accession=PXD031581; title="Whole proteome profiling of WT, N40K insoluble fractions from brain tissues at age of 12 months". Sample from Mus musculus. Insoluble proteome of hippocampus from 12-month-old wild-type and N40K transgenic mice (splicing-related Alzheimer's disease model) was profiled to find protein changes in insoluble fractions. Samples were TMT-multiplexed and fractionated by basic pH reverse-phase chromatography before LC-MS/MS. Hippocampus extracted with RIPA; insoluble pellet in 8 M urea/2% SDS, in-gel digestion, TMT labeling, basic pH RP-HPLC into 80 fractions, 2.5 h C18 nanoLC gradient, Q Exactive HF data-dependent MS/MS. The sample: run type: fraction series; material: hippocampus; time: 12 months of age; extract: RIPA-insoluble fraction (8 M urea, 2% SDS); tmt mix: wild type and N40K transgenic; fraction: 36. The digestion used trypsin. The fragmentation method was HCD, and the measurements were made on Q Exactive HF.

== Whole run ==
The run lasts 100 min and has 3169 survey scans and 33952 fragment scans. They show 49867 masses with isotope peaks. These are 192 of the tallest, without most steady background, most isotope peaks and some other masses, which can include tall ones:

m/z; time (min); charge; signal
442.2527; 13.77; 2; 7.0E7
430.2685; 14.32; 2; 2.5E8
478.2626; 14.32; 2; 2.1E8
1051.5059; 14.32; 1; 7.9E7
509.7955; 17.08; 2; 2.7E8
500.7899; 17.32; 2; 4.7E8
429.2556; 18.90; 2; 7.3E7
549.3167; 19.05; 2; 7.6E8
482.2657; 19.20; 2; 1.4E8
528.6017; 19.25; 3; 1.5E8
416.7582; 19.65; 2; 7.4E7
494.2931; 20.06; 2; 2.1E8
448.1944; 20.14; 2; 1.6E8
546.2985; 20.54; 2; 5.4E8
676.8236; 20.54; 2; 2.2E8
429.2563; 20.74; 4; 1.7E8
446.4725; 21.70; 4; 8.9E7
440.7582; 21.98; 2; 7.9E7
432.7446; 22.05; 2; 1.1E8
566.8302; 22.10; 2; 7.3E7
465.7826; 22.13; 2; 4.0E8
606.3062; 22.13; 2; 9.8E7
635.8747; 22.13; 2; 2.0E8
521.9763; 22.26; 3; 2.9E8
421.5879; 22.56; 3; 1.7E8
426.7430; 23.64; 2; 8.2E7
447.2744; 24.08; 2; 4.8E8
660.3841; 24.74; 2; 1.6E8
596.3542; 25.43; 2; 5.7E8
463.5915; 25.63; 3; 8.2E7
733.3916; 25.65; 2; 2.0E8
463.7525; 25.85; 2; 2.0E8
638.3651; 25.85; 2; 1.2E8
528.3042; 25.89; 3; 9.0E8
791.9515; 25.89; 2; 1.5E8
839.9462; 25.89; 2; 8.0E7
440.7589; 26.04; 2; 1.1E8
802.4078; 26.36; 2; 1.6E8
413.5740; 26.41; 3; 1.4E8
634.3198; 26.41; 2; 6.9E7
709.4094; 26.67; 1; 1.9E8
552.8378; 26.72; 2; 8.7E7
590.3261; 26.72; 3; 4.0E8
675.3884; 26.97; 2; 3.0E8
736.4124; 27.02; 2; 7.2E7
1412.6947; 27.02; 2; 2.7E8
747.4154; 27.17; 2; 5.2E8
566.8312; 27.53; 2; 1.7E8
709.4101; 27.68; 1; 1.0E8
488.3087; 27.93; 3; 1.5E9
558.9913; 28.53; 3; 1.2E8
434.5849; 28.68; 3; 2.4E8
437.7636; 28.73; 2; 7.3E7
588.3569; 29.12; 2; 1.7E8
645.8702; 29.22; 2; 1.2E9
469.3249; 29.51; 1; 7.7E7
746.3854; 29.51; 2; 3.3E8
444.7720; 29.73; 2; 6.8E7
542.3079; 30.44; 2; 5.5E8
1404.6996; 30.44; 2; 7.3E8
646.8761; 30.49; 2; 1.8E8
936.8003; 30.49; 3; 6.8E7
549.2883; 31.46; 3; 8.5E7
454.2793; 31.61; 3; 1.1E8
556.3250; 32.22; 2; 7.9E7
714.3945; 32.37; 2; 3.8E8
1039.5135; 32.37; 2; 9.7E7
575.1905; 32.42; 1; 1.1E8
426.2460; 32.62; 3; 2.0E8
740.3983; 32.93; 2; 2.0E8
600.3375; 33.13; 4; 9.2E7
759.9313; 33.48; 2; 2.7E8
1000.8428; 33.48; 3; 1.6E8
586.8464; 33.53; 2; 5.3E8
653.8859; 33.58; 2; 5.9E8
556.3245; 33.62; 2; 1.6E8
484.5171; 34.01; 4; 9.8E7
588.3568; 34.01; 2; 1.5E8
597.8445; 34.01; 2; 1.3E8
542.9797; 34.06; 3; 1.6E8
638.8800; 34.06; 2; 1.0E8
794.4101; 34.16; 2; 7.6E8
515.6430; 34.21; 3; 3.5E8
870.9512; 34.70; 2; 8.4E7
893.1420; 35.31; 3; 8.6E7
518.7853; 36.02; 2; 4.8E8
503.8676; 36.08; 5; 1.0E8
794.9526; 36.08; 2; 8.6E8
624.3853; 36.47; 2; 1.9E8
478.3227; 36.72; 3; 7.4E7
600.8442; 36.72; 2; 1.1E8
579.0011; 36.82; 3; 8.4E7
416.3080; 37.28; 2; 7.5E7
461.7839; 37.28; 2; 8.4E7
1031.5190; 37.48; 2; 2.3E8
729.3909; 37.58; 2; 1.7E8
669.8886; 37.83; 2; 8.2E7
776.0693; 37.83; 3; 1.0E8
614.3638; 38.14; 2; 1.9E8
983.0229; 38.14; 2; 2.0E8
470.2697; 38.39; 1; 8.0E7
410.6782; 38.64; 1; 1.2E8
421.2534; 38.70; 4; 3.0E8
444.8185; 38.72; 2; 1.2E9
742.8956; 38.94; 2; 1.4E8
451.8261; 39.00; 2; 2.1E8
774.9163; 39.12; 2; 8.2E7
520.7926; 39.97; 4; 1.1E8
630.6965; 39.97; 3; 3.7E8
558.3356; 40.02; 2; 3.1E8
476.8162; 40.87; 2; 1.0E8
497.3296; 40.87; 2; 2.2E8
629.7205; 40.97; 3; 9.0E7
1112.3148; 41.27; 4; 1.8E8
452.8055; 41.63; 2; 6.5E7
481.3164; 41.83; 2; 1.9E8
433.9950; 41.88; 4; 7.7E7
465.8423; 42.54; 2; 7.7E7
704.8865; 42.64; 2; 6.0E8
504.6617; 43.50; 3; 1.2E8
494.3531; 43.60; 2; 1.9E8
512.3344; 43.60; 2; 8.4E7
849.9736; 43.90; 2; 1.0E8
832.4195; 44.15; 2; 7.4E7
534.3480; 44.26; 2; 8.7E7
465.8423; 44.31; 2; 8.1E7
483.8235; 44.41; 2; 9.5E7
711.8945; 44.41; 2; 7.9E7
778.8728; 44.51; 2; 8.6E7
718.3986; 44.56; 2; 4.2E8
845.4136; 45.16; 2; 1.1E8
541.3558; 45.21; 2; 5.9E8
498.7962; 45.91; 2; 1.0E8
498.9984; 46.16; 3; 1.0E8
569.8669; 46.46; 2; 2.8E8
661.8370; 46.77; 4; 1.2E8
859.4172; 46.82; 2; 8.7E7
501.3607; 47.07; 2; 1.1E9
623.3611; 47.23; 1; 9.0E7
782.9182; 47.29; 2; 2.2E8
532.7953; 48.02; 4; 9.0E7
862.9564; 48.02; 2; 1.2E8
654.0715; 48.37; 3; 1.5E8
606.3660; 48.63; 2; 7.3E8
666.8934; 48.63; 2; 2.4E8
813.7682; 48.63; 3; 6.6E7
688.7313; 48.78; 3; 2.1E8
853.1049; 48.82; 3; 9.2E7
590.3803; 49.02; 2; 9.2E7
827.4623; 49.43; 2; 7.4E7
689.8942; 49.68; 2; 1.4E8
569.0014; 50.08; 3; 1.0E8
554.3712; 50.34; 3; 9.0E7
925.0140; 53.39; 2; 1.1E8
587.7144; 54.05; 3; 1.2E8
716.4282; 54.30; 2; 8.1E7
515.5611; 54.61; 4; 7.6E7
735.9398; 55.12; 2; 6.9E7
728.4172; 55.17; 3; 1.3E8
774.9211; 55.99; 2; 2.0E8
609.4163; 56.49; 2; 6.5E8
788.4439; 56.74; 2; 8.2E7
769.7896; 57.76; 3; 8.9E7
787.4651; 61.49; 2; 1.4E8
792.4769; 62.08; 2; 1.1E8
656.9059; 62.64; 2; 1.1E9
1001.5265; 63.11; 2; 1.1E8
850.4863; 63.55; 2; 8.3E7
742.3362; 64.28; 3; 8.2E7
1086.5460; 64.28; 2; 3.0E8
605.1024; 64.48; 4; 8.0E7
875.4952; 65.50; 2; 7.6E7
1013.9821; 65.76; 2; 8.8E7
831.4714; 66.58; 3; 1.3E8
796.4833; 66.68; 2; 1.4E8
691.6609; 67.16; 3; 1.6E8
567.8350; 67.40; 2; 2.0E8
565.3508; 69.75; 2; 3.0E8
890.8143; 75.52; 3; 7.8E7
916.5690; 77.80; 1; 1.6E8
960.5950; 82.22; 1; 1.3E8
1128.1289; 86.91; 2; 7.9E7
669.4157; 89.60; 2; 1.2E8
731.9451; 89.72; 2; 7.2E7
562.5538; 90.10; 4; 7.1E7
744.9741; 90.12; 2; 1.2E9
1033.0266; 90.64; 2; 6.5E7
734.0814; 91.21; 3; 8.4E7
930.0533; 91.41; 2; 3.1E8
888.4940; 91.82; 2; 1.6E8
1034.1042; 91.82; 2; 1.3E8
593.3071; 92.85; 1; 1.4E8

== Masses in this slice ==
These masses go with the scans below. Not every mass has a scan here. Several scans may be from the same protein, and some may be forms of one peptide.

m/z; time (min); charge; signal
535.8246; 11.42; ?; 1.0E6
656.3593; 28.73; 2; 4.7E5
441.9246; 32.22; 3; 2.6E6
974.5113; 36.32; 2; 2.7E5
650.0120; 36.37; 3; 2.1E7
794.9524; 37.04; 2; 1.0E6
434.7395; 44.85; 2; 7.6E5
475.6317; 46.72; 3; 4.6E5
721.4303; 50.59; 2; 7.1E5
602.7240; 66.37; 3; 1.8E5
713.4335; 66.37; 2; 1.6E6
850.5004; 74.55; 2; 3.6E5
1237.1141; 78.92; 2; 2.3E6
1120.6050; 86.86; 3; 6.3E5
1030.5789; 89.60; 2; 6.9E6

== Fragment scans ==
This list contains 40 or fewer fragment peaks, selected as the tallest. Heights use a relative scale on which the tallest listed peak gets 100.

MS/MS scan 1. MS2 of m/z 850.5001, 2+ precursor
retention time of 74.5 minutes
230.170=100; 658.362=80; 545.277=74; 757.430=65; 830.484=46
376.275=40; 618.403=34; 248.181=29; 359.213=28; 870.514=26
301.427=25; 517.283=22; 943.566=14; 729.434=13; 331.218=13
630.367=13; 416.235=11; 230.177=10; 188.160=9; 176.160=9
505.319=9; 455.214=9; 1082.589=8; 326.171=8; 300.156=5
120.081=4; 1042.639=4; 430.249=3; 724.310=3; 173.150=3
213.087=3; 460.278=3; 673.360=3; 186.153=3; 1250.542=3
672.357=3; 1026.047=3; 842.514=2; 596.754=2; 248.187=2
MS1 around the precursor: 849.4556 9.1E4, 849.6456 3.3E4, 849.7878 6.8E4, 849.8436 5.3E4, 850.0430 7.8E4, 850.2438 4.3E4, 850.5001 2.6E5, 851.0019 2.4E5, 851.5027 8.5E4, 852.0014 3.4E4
Sequences that fit:
- (+229.16)-EGELVLPDLEK(+229.16) - 0.99
Source protein: LIM domain only 7 (Lmo7, A0AAQ4VMW3)
Annotated peaks: 376.275 -> y1+; 505.319 -> y2+; 618.403 -> y3+; 830.484 -> y5+; 943.566 -> y6+; 1042.639 -> y7+; 359.213 -> b1+; 416.235 -> b2+; 545.277 -> b3+; 658.362 -> b4+; 757.430 -> b5+; 870.514 -> b6+; 1082.589 -> b8+; 331.218 -> a1+; 517.283 -> a3+; 630.367 -> a4+; 729.434 -> a5+; 842.514 -> a6+; 213.087 -> int. PD; 300.156 -> int. GEL; 326.171 -> int. LPD; 455.214 -> int. PDLE; 230.170 -> intact tag

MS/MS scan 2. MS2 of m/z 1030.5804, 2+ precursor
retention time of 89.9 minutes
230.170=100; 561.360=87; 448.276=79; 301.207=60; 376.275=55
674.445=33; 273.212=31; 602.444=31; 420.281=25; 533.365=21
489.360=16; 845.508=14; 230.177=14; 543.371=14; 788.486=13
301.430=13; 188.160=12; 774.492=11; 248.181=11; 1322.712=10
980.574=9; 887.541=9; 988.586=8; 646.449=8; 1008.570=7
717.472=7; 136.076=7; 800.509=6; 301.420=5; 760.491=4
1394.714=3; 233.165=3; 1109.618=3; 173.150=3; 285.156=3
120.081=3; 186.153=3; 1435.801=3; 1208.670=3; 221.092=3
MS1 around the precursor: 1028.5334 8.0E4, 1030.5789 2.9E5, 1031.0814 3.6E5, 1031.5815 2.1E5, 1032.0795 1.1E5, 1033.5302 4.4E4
Sequences that fit:
- (+229.16)-AFLINGYTSM(+15.99)DLLK(+229.16) - 0.99
Source protein: Ankyrin repeat and sterile alpha motif domain-containing protein 1B (Anks1b, Q8BIZ1)
Annotated peaks: 376.275 -> y1+; 489.360 -> y2+; 602.444 -> y3+; 717.472 -> y4+; 301.207 -> b1+; 448.276 -> b2+; 561.360 -> b3+; 674.445 -> b4+; 788.486 -> b5+; 845.508 -> b6+; 1008.570 -> b7+; 1109.618 -> b8+; 800.509 -> y5-CH4SO+; 887.541 -> y6-CH4SO+; 988.586 -> y7-CH4SO+; 1208.670 -> y9-CH4SO+; 1322.712 -> y10-CH4SO+; 1435.801 -> y11-CH4SO+; 1394.714 -> b11-CH4SO+; 273.212 -> a1+; 420.281 -> a2+; 533.365 -> a3+; 646.449 -> a4+; 760.491 -> a5+; 980.574 -> a7+; 221.092 -> int. GY; 285.156 -> int. ING; 120.081 -> F immonium; 136.076 -> Y immonium; 230.170 -> intact tag

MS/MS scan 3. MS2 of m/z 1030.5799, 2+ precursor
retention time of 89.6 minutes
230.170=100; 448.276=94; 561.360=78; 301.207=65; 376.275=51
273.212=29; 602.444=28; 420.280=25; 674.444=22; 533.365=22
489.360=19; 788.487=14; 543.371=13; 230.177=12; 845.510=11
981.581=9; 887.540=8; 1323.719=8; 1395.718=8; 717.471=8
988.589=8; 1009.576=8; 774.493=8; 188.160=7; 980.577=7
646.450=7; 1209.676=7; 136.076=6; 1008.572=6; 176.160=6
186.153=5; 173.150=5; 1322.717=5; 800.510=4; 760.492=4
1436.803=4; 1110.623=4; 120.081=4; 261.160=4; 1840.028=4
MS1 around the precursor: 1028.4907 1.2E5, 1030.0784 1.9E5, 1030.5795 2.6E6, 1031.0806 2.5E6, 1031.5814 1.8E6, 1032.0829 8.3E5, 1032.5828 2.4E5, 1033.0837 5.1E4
The same precursor as scan 2 and at about the same time. The peaks in common include scan 2's b4+, b5+, b6+, b7+, y1+, y2+, y3+ and y4+.
Sequences that fit:
- (+229.16)-AFLINGYTSM(+15.99)DLLK(+229.16) - 0.99
Source protein: Ankyrin repeat and sterile alpha motif domain-containing protein 1B (Anks1b, Q8BIZ1)
Annotated peaks: 376.275 -> y1+; 489.360 -> y2+; 602.444 -> y3+; 717.471 -> y4+; 301.207 -> b1+; 448.276 -> b2+; 561.360 -> b3+; 674.444 -> b4+; 788.487 -> b5+; 845.510 -> b6+; 1008.572 -> b7+; 800.510 -> y5-CH4SO+; 887.540 -> y6-CH4SO+; 988.589 -> y7-CH4SO+; 1322.717 -> y10-CH4SO+; 273.212 -> a1+; 420.280 -> a2+; 533.365 -> a3+; 646.450 -> a4+; 760.492 -> a5+; 980.577 -> a7+; 261.160 -> int. FL; 120.081 -> F immonium; 136.076 -> Y immonium; 230.170 -> intact tag; 1323.719 -> y10-CH4SO+ M+1

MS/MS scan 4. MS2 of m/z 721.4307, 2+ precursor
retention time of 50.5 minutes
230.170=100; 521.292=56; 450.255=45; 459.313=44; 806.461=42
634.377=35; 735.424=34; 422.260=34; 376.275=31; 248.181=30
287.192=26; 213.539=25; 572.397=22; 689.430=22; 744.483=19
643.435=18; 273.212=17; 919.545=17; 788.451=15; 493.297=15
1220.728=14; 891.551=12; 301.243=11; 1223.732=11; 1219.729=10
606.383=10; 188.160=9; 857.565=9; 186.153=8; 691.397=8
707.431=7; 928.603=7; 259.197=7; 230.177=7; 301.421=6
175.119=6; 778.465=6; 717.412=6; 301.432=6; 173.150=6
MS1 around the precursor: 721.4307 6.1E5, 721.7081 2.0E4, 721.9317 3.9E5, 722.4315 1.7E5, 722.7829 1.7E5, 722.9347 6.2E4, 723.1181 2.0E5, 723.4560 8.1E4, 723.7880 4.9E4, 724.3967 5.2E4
Sequences that fit:
- (+229.16)-GYALTAIM(+15.99)K(+229.16) - 0.50
- (+229.16)-GYAITALM(+15.99)K(+229.16) - 0.50
These differ only by I and L, which have the same mass.
Source protein: AP-1 complex subunit gamma-1 (Ap1g1, P22892) (or a close relative)
Annotated peaks (first sequence): 376.275 -> y1+; 707.431 -> y4+; 287.192 -> b1+; 450.255 -> b2+; 521.292 -> b3+; 634.377 -> b4+; 735.424 -> b5+; 806.461 -> b6+; 919.545 -> b7+; 459.313 -> y2-CH4SO+; 572.397 -> y3-CH4SO+; 643.435 -> y4-CH4SO+; 744.483 -> y5-CH4SO+; 857.565 -> y6-CH4SO+; 928.603 -> y7-CH4SO+; 717.412 -> b5-H2O+; 788.451 -> b6-H2O+; 259.197 -> a1+; 422.260 -> a2+; 493.297 -> a3+; 606.383 -> a4+; 778.465 -> a6+; 891.551 -> a7+; 689.430 -> precursor-CH4SO++; 230.170 -> intact tag

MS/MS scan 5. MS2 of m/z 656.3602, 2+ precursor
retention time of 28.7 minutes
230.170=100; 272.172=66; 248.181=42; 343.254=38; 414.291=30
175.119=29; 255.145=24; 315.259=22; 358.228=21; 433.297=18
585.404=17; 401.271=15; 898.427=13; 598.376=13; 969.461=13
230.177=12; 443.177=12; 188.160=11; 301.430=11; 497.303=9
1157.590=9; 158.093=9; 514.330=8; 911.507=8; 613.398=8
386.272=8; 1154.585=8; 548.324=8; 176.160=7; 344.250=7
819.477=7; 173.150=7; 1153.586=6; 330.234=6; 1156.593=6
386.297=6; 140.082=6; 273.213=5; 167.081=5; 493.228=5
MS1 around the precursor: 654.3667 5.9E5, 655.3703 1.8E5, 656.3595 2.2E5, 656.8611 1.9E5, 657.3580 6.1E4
Sequences that fit:
- (+229.16)-LAPSPSEEPR - 0.99
Source protein: LIM domain only 7 (Lmo7, A0AAQ4VMW3)
Annotated peaks: 175.119 -> y1+; 272.172 -> y2+; 898.427 -> y8+; 969.461 -> y9+; 343.254 -> b1+; 414.291 -> b2+; 598.376 -> b4+; 911.507 -> b7+; 158.093 -> y1-NH3+; 255.145 -> y2-NH3+; 315.259 -> a1+; 386.297 -> a2+; 443.177 -> int. PSEE; 230.170 -> intact tag

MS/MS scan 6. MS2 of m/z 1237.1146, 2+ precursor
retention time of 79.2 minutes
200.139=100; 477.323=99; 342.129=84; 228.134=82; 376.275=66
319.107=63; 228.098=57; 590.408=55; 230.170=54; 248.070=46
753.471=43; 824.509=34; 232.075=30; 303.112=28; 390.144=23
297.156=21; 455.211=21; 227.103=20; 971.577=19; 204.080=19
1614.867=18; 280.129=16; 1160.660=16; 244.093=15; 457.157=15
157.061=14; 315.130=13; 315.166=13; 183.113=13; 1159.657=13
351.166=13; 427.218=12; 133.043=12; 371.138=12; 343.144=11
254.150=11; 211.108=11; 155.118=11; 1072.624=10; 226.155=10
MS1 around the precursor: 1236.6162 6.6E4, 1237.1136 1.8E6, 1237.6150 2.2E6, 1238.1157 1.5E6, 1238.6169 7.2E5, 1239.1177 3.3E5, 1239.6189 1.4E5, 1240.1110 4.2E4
Sequences that fit:
- NISC(+57.02)AAQDPEDLSTFAYITK(+229.16) - 0.99
Source protein: Ankyrin repeat and sterile alpha motif domain-containing protein 1B (Anks1b, Q8BIZ1)
Annotated peaks: 376.275 -> y1+; 477.323 -> y2+; 590.408 -> y3+; 753.471 -> y4+; 824.509 -> y5+; 971.577 -> y6+; 1072.624 -> y7+; 1159.657 -> y8+; 228.134 -> b2+; 315.166 -> b3+; 211.108 -> b2-NH3+; 297.156 -> b3-H2O+; 200.139 -> a2+; 204.080 -> int. C(+57.02)A-CO; 227.103 -> int. PE; 232.075 -> int. C(+57.02)A; 244.093 -> int. QD; 248.070 -> int. SC(+57.02); 303.112 -> int. C(+57.02)AA; 315.130 -> int. AQD; 319.107 -> int. SC(+57.02)A; 342.129 -> int. DPE; 390.144 -> int. SC(+57.02)AA; 455.211 -> int. PEDL; 457.157 -> int. DPED; 133.043 -> C(cam) immonium; 230.170 -> intact tag; 1160.660 -> y8+ M+1

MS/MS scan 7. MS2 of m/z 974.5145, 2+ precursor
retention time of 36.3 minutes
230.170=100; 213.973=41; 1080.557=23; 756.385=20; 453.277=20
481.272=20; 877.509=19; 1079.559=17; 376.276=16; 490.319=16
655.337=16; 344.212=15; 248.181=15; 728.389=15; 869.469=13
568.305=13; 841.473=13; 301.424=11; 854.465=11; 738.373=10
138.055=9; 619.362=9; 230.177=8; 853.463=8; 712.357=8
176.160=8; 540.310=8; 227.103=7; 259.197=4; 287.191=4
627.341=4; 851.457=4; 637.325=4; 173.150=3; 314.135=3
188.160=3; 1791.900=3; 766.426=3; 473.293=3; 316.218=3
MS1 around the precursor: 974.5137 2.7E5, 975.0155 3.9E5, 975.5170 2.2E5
Sequences that fit:
- (+229.16)-GGHSSTLPESFENK(+229.16) - 0.99
Source protein: Ankyrin repeat and sterile alpha motif domain-containing protein 1B (Anks1b, Q8BIZ1)
Annotated peaks: 376.276 -> y1+; 490.319 -> y2+; 619.362 -> y3+; 766.426 -> y4+; 853.463 -> y5+; 1079.559 -> y7+; 287.191 -> b1+; 344.212 -> b2+; 481.272 -> b3+; 568.305 -> b4+; 655.337 -> b5+; 756.385 -> b6+; 869.469 -> b7+; 473.293 -> y2-NH3+; 637.325 -> b5-H2O+; 738.373 -> b6-H2O+; 851.457 -> b7-H2O+; 259.197 -> a1+; 316.218 -> a2+; 453.277 -> a3+; 540.310 -> a4+; 627.341 -> a5+; 728.389 -> a6+; 841.473 -> a7+; 227.103 -> int. PE; 314.135 -> int. PES; 230.170 -> intact tag; 1080.557 -> y7+ M+1

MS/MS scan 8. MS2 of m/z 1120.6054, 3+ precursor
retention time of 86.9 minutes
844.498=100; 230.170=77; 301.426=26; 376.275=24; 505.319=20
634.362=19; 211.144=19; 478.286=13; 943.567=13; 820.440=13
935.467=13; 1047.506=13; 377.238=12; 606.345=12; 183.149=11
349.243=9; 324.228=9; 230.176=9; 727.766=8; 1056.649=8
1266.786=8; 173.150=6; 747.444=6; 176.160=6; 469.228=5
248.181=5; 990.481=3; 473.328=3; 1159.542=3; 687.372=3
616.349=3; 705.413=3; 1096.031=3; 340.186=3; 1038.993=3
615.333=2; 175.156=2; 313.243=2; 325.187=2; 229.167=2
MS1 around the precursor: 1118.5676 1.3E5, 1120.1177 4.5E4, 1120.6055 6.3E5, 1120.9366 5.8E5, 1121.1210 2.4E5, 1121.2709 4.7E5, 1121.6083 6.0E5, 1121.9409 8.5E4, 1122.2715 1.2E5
Sequences that fit:
- (+229.16)-FTQVDDNK(+229.16)EEEGENPLLVPLEEK(+229.16) - 0.99
Source protein: pre-rRNA 2'-O-ribose RNA methyltransferase FTSJ3 (Ftsj3, Q9DBE9)
Annotated peaks: 376.275 -> y1+; 505.319 -> y2+; 634.362 -> y3+; 747.444 -> y4+; 844.498 -> y5+; 943.567 -> y6+; 1056.649 -> y7+; 1266.786 -> y9+; 377.238 -> b1+; 478.286 -> b2+; 606.345 -> b3+; 705.413 -> b4+; 820.440 -> b5+; 935.467 -> b6+; 990.481 -> b13++; 1047.506 -> b14++; 1096.031 -> b15++; 616.349 -> y3-H2O+; 1038.993 -> b14-NH3++; 349.243 -> a1+; 183.149 -> int. PL-CO; 211.144 -> int. PL; 324.228 -> int. PLL; 325.187 -> int. NPL; 340.186 -> int. PLE; 469.228 -> int. PLEE; 230.170 -> intact tag

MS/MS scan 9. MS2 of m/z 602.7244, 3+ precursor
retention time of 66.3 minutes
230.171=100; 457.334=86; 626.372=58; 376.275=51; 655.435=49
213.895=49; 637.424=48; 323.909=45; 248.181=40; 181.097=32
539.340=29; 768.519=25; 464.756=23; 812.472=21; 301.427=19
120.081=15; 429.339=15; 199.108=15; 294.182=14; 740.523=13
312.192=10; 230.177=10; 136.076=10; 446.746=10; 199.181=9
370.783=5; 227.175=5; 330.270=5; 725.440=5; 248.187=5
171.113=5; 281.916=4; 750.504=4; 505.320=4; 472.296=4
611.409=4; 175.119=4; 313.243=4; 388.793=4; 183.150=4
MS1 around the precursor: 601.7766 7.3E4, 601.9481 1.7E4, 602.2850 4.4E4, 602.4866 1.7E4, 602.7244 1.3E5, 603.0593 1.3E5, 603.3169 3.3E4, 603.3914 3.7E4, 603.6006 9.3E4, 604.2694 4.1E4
Sequences that fit:
- K(+229.16)VPTIILSVSYK(+229.16) - 0.98
Source protein: Ankyrin repeat and sterile alpha motif domain-containing protein 1B (Anks1b, Q8BIZ1)
Annotated peaks: 376.275 -> y1+; 539.340 -> y2+; 626.372 -> y3+; 725.440 -> y4+; 812.472 -> y5+; 457.334 -> b2+; 655.435 -> b4+; 768.519 -> b5+; 637.424 -> b4-H2O+; 750.504 -> b5-H2O+; 330.270 -> a1+; 429.339 -> a2+; 740.523 -> a5+; 171.113 -> int. PT-CO; 181.097 -> int. PT-H2O; 199.108 -> int. PT; 199.181 -> int. II-CO; 227.175 -> int. II; 294.182 -> int. PTI-H2O; 312.192 -> int. PTI; 136.076 -> Y immonium; 230.171 -> intact tag

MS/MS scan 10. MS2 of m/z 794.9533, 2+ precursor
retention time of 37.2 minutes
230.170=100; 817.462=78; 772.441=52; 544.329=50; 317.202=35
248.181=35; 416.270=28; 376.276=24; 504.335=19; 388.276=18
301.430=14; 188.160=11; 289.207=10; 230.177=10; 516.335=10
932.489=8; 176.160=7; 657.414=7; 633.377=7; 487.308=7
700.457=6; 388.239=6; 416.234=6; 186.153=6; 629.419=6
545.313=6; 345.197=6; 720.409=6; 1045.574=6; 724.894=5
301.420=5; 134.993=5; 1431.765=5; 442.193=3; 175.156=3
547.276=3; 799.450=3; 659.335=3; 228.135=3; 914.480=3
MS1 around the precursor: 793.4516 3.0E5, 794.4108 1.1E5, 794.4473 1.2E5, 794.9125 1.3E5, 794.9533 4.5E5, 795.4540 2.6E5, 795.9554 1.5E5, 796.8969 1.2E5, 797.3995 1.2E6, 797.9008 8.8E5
Sequences that fit:
- (+229.16)-SVQIDPSEQK(+229.16) - 0.99
Source protein: Ankyrin repeat and sterile alpha motif domain-containing protein 1B (Anks1b, Q8BIZ1)
Annotated peaks: 376.276 -> y1+; 504.335 -> y2+; 633.377 -> y3+; 720.409 -> y4+; 817.462 -> y5+; 932.489 -> y6+; 1045.574 -> y7+; 317.202 -> b1+; 416.270 -> b2+; 544.329 -> b3+; 657.414 -> b4+; 772.441 -> b5+; 487.308 -> y2-NH3+; 799.450 -> y5-H2O+; 914.480 -> y6-H2O+; 289.207 -> a1+; 388.276 -> a2+; 516.335 -> a3+; 629.419 -> a4+; 228.135 -> int. VQ; 442.193 -> int. PSEQ; 230.170 -> intact tag

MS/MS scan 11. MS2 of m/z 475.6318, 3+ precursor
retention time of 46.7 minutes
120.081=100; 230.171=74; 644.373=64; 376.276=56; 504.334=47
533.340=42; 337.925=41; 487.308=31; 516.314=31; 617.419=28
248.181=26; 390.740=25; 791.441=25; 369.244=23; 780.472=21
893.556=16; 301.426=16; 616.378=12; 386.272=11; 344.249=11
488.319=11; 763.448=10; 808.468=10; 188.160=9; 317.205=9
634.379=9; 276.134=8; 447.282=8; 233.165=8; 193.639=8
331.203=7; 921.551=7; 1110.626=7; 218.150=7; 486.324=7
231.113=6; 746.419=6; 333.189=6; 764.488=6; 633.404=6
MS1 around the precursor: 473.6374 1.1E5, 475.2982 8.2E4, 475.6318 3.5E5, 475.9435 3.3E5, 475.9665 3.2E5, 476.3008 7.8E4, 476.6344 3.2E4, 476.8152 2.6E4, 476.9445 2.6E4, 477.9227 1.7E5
Sequences that fit:
- (+229.16)-RFQFLQK(+229.16) - 0.99
Source protein: pre-rRNA 2'-O-ribose RNA methyltransferase FTSJ3 (Ftsj3, Q9DBE9)
Annotated peaks: 376.276 -> y1+; 504.334 -> y2+; 617.419 -> y3+; 764.488 -> y4+; 386.272 -> b1+; 193.639 -> b1++; 533.340 -> b2+; 331.203 -> b3++; 808.468 -> b4+; 921.551 -> b5+; 486.324 -> y2-H2O+; 487.308 -> y2-NH3+; 516.314 -> b2-NH3+; 644.373 -> b3-NH3+; 791.441 -> b4-NH3+; 633.404 -> a3+; 780.472 -> a4+; 893.556 -> a5+; 276.134 -> int. FQ; 120.081 -> F immonium; 230.171 -> intact tag

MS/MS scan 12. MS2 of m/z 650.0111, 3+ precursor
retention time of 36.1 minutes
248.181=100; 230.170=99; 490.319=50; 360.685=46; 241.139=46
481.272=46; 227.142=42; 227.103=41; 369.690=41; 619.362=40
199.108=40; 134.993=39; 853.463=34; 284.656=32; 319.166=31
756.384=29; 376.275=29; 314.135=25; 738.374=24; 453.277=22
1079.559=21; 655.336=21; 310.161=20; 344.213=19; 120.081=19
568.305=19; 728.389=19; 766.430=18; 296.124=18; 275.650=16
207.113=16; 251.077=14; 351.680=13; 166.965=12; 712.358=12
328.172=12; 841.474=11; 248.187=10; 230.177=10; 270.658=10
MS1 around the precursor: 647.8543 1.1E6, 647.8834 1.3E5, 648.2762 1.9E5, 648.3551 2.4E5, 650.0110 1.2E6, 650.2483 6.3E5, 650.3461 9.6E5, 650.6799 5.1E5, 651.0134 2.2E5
The same neutral mass as scan 7, at another charge and at about the same time. Shared peaks include that scan's b5+, b6+, y1+, y2+, y3+, y4+, y5+ and y7+.
Sequences that fit:
- (+229.16)-GGHSSTLPESFENK(+229.16) - 0.99
Source protein: Ankyrin repeat and sterile alpha motif domain-containing protein 1B (Anks1b, Q8BIZ1)
Annotated peaks: 376.275 -> y1+; 490.319 -> y2+; 619.362 -> y3+; 766.430 -> y4+; 853.463 -> y5+; 1079.559 -> y7+; 344.213 -> b2+; 481.272 -> b3+; 241.139 -> b3++; 568.305 -> b4+; 284.656 -> b4++; 655.336 -> b5+; 328.172 -> b5++; 756.384 -> b6+; 275.650 -> b4-H2O++; 319.166 -> b5-H2O++; 738.374 -> b6-H2O+; 369.690 -> b6-H2O++; 453.277 -> a3+; 728.389 -> a6+; 199.108 -> int. PE-CO; 227.103 -> int. PE; 296.124 -> int. PES-H2O; 314.135 -> int. PES; 120.081 -> F immonium; 230.170 -> intact tag

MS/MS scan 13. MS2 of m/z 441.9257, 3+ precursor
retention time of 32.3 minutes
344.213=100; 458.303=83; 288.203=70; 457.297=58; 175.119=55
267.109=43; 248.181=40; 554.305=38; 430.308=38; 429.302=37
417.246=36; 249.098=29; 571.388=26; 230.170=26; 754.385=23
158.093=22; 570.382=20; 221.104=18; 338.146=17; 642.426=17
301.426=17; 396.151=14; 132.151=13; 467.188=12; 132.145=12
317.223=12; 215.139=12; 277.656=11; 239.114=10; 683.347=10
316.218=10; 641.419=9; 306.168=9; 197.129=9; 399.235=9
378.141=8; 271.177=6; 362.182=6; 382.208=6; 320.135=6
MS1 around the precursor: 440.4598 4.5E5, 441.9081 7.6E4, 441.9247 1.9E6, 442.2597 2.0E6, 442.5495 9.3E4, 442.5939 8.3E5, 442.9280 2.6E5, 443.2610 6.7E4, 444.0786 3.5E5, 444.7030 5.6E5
Sequences that fit:
- (+229.16)-NIIAEHEIR - 0.99
Source protein: Ankyrin repeat and sterile alpha motif domain-containing protein 1B (Anks1b, Q8BIZ1)
Annotated peaks: 175.119 -> y1+; 288.203 -> y2+; 417.246 -> y3+; 554.305 -> y4+; 277.656 -> y4++; 683.347 -> y5+; 754.385 -> y6+; 344.213 -> b1+; 457.297 -> b2+; 570.382 -> b3+; 641.419 -> b4+; 158.093 -> y1-NH3+; 271.177 -> y2-NH3+; 399.235 -> y3-H2O+; 316.218 -> a1+; 429.302 -> a2+; 239.114 -> int. EH-CO; 249.098 -> int. EH-H2O; 267.109 -> int. EH; 320.135 -> int. AEH-H2O; 338.146 -> int. AEH; 378.141 -> int. EHE-H2O; 396.151 -> int. EHE; 467.188 -> int. AEHE; 230.170 -> intact tag

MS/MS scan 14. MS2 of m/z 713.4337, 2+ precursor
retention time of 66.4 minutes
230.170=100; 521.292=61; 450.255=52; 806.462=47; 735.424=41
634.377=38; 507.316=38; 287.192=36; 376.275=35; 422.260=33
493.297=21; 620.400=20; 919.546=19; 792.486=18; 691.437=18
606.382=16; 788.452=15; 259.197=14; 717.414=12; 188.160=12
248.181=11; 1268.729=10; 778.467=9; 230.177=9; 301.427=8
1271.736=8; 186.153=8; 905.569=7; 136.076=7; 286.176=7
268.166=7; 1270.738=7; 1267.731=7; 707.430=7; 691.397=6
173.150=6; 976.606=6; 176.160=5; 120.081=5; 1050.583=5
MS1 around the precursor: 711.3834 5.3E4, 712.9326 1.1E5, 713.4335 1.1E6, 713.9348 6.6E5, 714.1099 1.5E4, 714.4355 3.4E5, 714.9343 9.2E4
Sequences that fit:
- (+229.16)-GYALTAIMK(+229.16) - 0.50
- (+229.16)-GYAITALMK(+229.16) - 0.50
These differ only by I and L, which have the same mass.
Source protein: AP-1 complex subunit gamma-1 (Ap1g1, P22892) (or a close relative)
Annotated peaks (first sequence): 376.275 -> y1+; 507.316 -> y2+; 620.400 -> y3+; 691.437 -> y4+; 792.486 -> y5+; 905.569 -> y6+; 976.606 -> y7+; 287.192 -> b1+; 450.255 -> b2+; 521.292 -> b3+; 634.377 -> b4+; 735.424 -> b5+; 806.462 -> b6+; 919.546 -> b7+; 1050.583 -> b8+; 717.414 -> b5-H2O+; 788.452 -> b6-H2O+; 259.197 -> a1+; 422.260 -> a2+; 493.297 -> a3+; 606.382 -> a4+; 707.430 -> a5+; 778.467 -> a6+; 268.166 -> int. ALT-H2O; 286.176 -> int. ALT; 136.076 -> Y immonium; 230.170 -> intact tag

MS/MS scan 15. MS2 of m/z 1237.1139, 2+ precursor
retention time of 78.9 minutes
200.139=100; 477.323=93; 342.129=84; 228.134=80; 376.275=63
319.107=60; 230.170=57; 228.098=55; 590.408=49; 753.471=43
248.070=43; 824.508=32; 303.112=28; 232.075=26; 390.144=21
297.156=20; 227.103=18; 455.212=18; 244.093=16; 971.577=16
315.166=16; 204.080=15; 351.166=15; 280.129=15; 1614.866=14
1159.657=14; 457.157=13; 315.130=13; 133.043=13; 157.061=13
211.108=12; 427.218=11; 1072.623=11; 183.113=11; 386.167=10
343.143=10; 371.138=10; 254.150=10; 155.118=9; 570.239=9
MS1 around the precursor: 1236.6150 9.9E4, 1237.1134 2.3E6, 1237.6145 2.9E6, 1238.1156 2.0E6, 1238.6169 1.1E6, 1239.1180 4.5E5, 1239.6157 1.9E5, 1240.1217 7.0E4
The same precursor as scan 6 and at about the same time. Recurring here: that scan's y1+, y2+, y3+, y4+, y5+, y6+, y7+ and y8+.
Sequences that fit:
- NISC(+57.02)AAQDPEDLSTFAYITK(+229.16) - 0.99
Source protein: Ankyrin repeat and sterile alpha motif domain-containing protein 1B (Anks1b, Q8BIZ1)
Annotated peaks: 376.275 -> y1+; 477.323 -> y2+; 590.408 -> y3+; 753.471 -> y4+; 824.508 -> y5+; 971.577 -> y6+; 1072.623 -> y7+; 1159.657 -> y8+; 228.134 -> b2+; 315.166 -> b3+; 211.108 -> b2-NH3+; 297.156 -> b3-H2O+; 200.139 -> a2+; 204.080 -> int. C(+57.02)A-CO; 227.103 -> int. PE; 232.075 -> int. C(+57.02)A; 244.093 -> int. QD; 248.070 -> int. SC(+57.02); 303.112 -> int. C(+57.02)AA; 315.130 -> int. AQD; 319.107 -> int. SC(+57.02)A; 342.129 -> int. DPE; 386.167 -> int. AAQD; 390.144 -> int. SC(+57.02)AA; 455.212 -> int. PEDL; 457.157 -> int. DPED; 133.043 -> C(cam) immonium; 230.170 -> intact tag

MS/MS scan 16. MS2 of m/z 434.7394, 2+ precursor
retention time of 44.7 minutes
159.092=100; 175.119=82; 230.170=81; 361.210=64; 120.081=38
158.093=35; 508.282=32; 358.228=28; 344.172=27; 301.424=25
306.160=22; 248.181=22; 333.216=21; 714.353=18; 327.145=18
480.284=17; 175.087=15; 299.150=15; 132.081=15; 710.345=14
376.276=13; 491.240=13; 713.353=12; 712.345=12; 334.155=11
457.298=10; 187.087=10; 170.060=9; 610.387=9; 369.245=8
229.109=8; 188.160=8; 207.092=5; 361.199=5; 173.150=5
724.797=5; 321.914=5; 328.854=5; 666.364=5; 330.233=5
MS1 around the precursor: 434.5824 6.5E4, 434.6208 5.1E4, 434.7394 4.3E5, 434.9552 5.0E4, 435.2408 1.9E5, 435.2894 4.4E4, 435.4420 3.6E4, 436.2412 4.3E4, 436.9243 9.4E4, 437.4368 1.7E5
Sequences that fit: no reliable match

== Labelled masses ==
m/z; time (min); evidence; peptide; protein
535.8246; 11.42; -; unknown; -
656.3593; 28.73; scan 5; (+229.16)-LAPSPSEEPR; Lmo7
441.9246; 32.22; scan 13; (+229.16)-NIIAEHEIR; Anks1b
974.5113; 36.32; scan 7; (+229.16)-GGHSSTLPESFENK(+229.16); Anks1b
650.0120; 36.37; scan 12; (+229.16)-GGHSSTLPESFENK(+229.16); Anks1b
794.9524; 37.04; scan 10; (+229.16)-SVQIDPSEQK(+229.16); Anks1b
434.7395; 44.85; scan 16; unknown; -
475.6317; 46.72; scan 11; (+229.16)-RFQFLQK(+229.16); Ftsj3
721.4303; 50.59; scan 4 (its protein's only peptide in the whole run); (+229.16)-GYALTAIM(+15.99)K(+229.16) (I or L uncertain); Ap1g1 (or a close relative) (rests on one peptide)
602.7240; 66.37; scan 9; K(+229.16)VPTIILSVSYK(+229.16); Anks1b
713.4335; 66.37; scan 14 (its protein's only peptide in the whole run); (+229.16)-GYALTAIMK(+229.16) (I or L uncertain); Ap1g1 (or a close relative) (rests on one peptide)
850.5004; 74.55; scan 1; (+229.16)-EGELVLPDLEK(+229.16); Lmo7
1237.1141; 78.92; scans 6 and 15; NISC(+57.02)AAQDPEDLSTFAYITK(+229.16); Anks1b
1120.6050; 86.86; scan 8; (+229.16)-FTQVDDNK(+229.16)EEEGENPLLVPLEEK(+229.16); Ftsj3
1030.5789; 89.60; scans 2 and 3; (+229.16)-AFLINGYTSM(+15.99)DLLK(+229.16); Anks1b

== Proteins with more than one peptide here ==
- Scans 1 and 5: 2 peptides of LIM domain only 7 (Lmo7, A0AAQ4VMW3). These scans cover residues 504-514 and 819-828 of its 1713 residues.
- Scans 2, 3, 6, 7, 9, 10, 12, 13 and 15: 6 peptides of Ankyrin repeat and sterile alpha motif domain-containing protein 1B (Anks1b, Q8BIZ1). These scans cover residues 903-916, 1100-1111, 1122-1150, 1194-1207 and 1222-1231 of its 1259 residues.
- Scans 8 and 11: 2 peptides of pre-rRNA 2'-O-ribose RNA methyltransferase FTSJ3 (Ftsj3, Q9DBE9). These scans cover residues 38-44 and 492-514 of its 838 residues.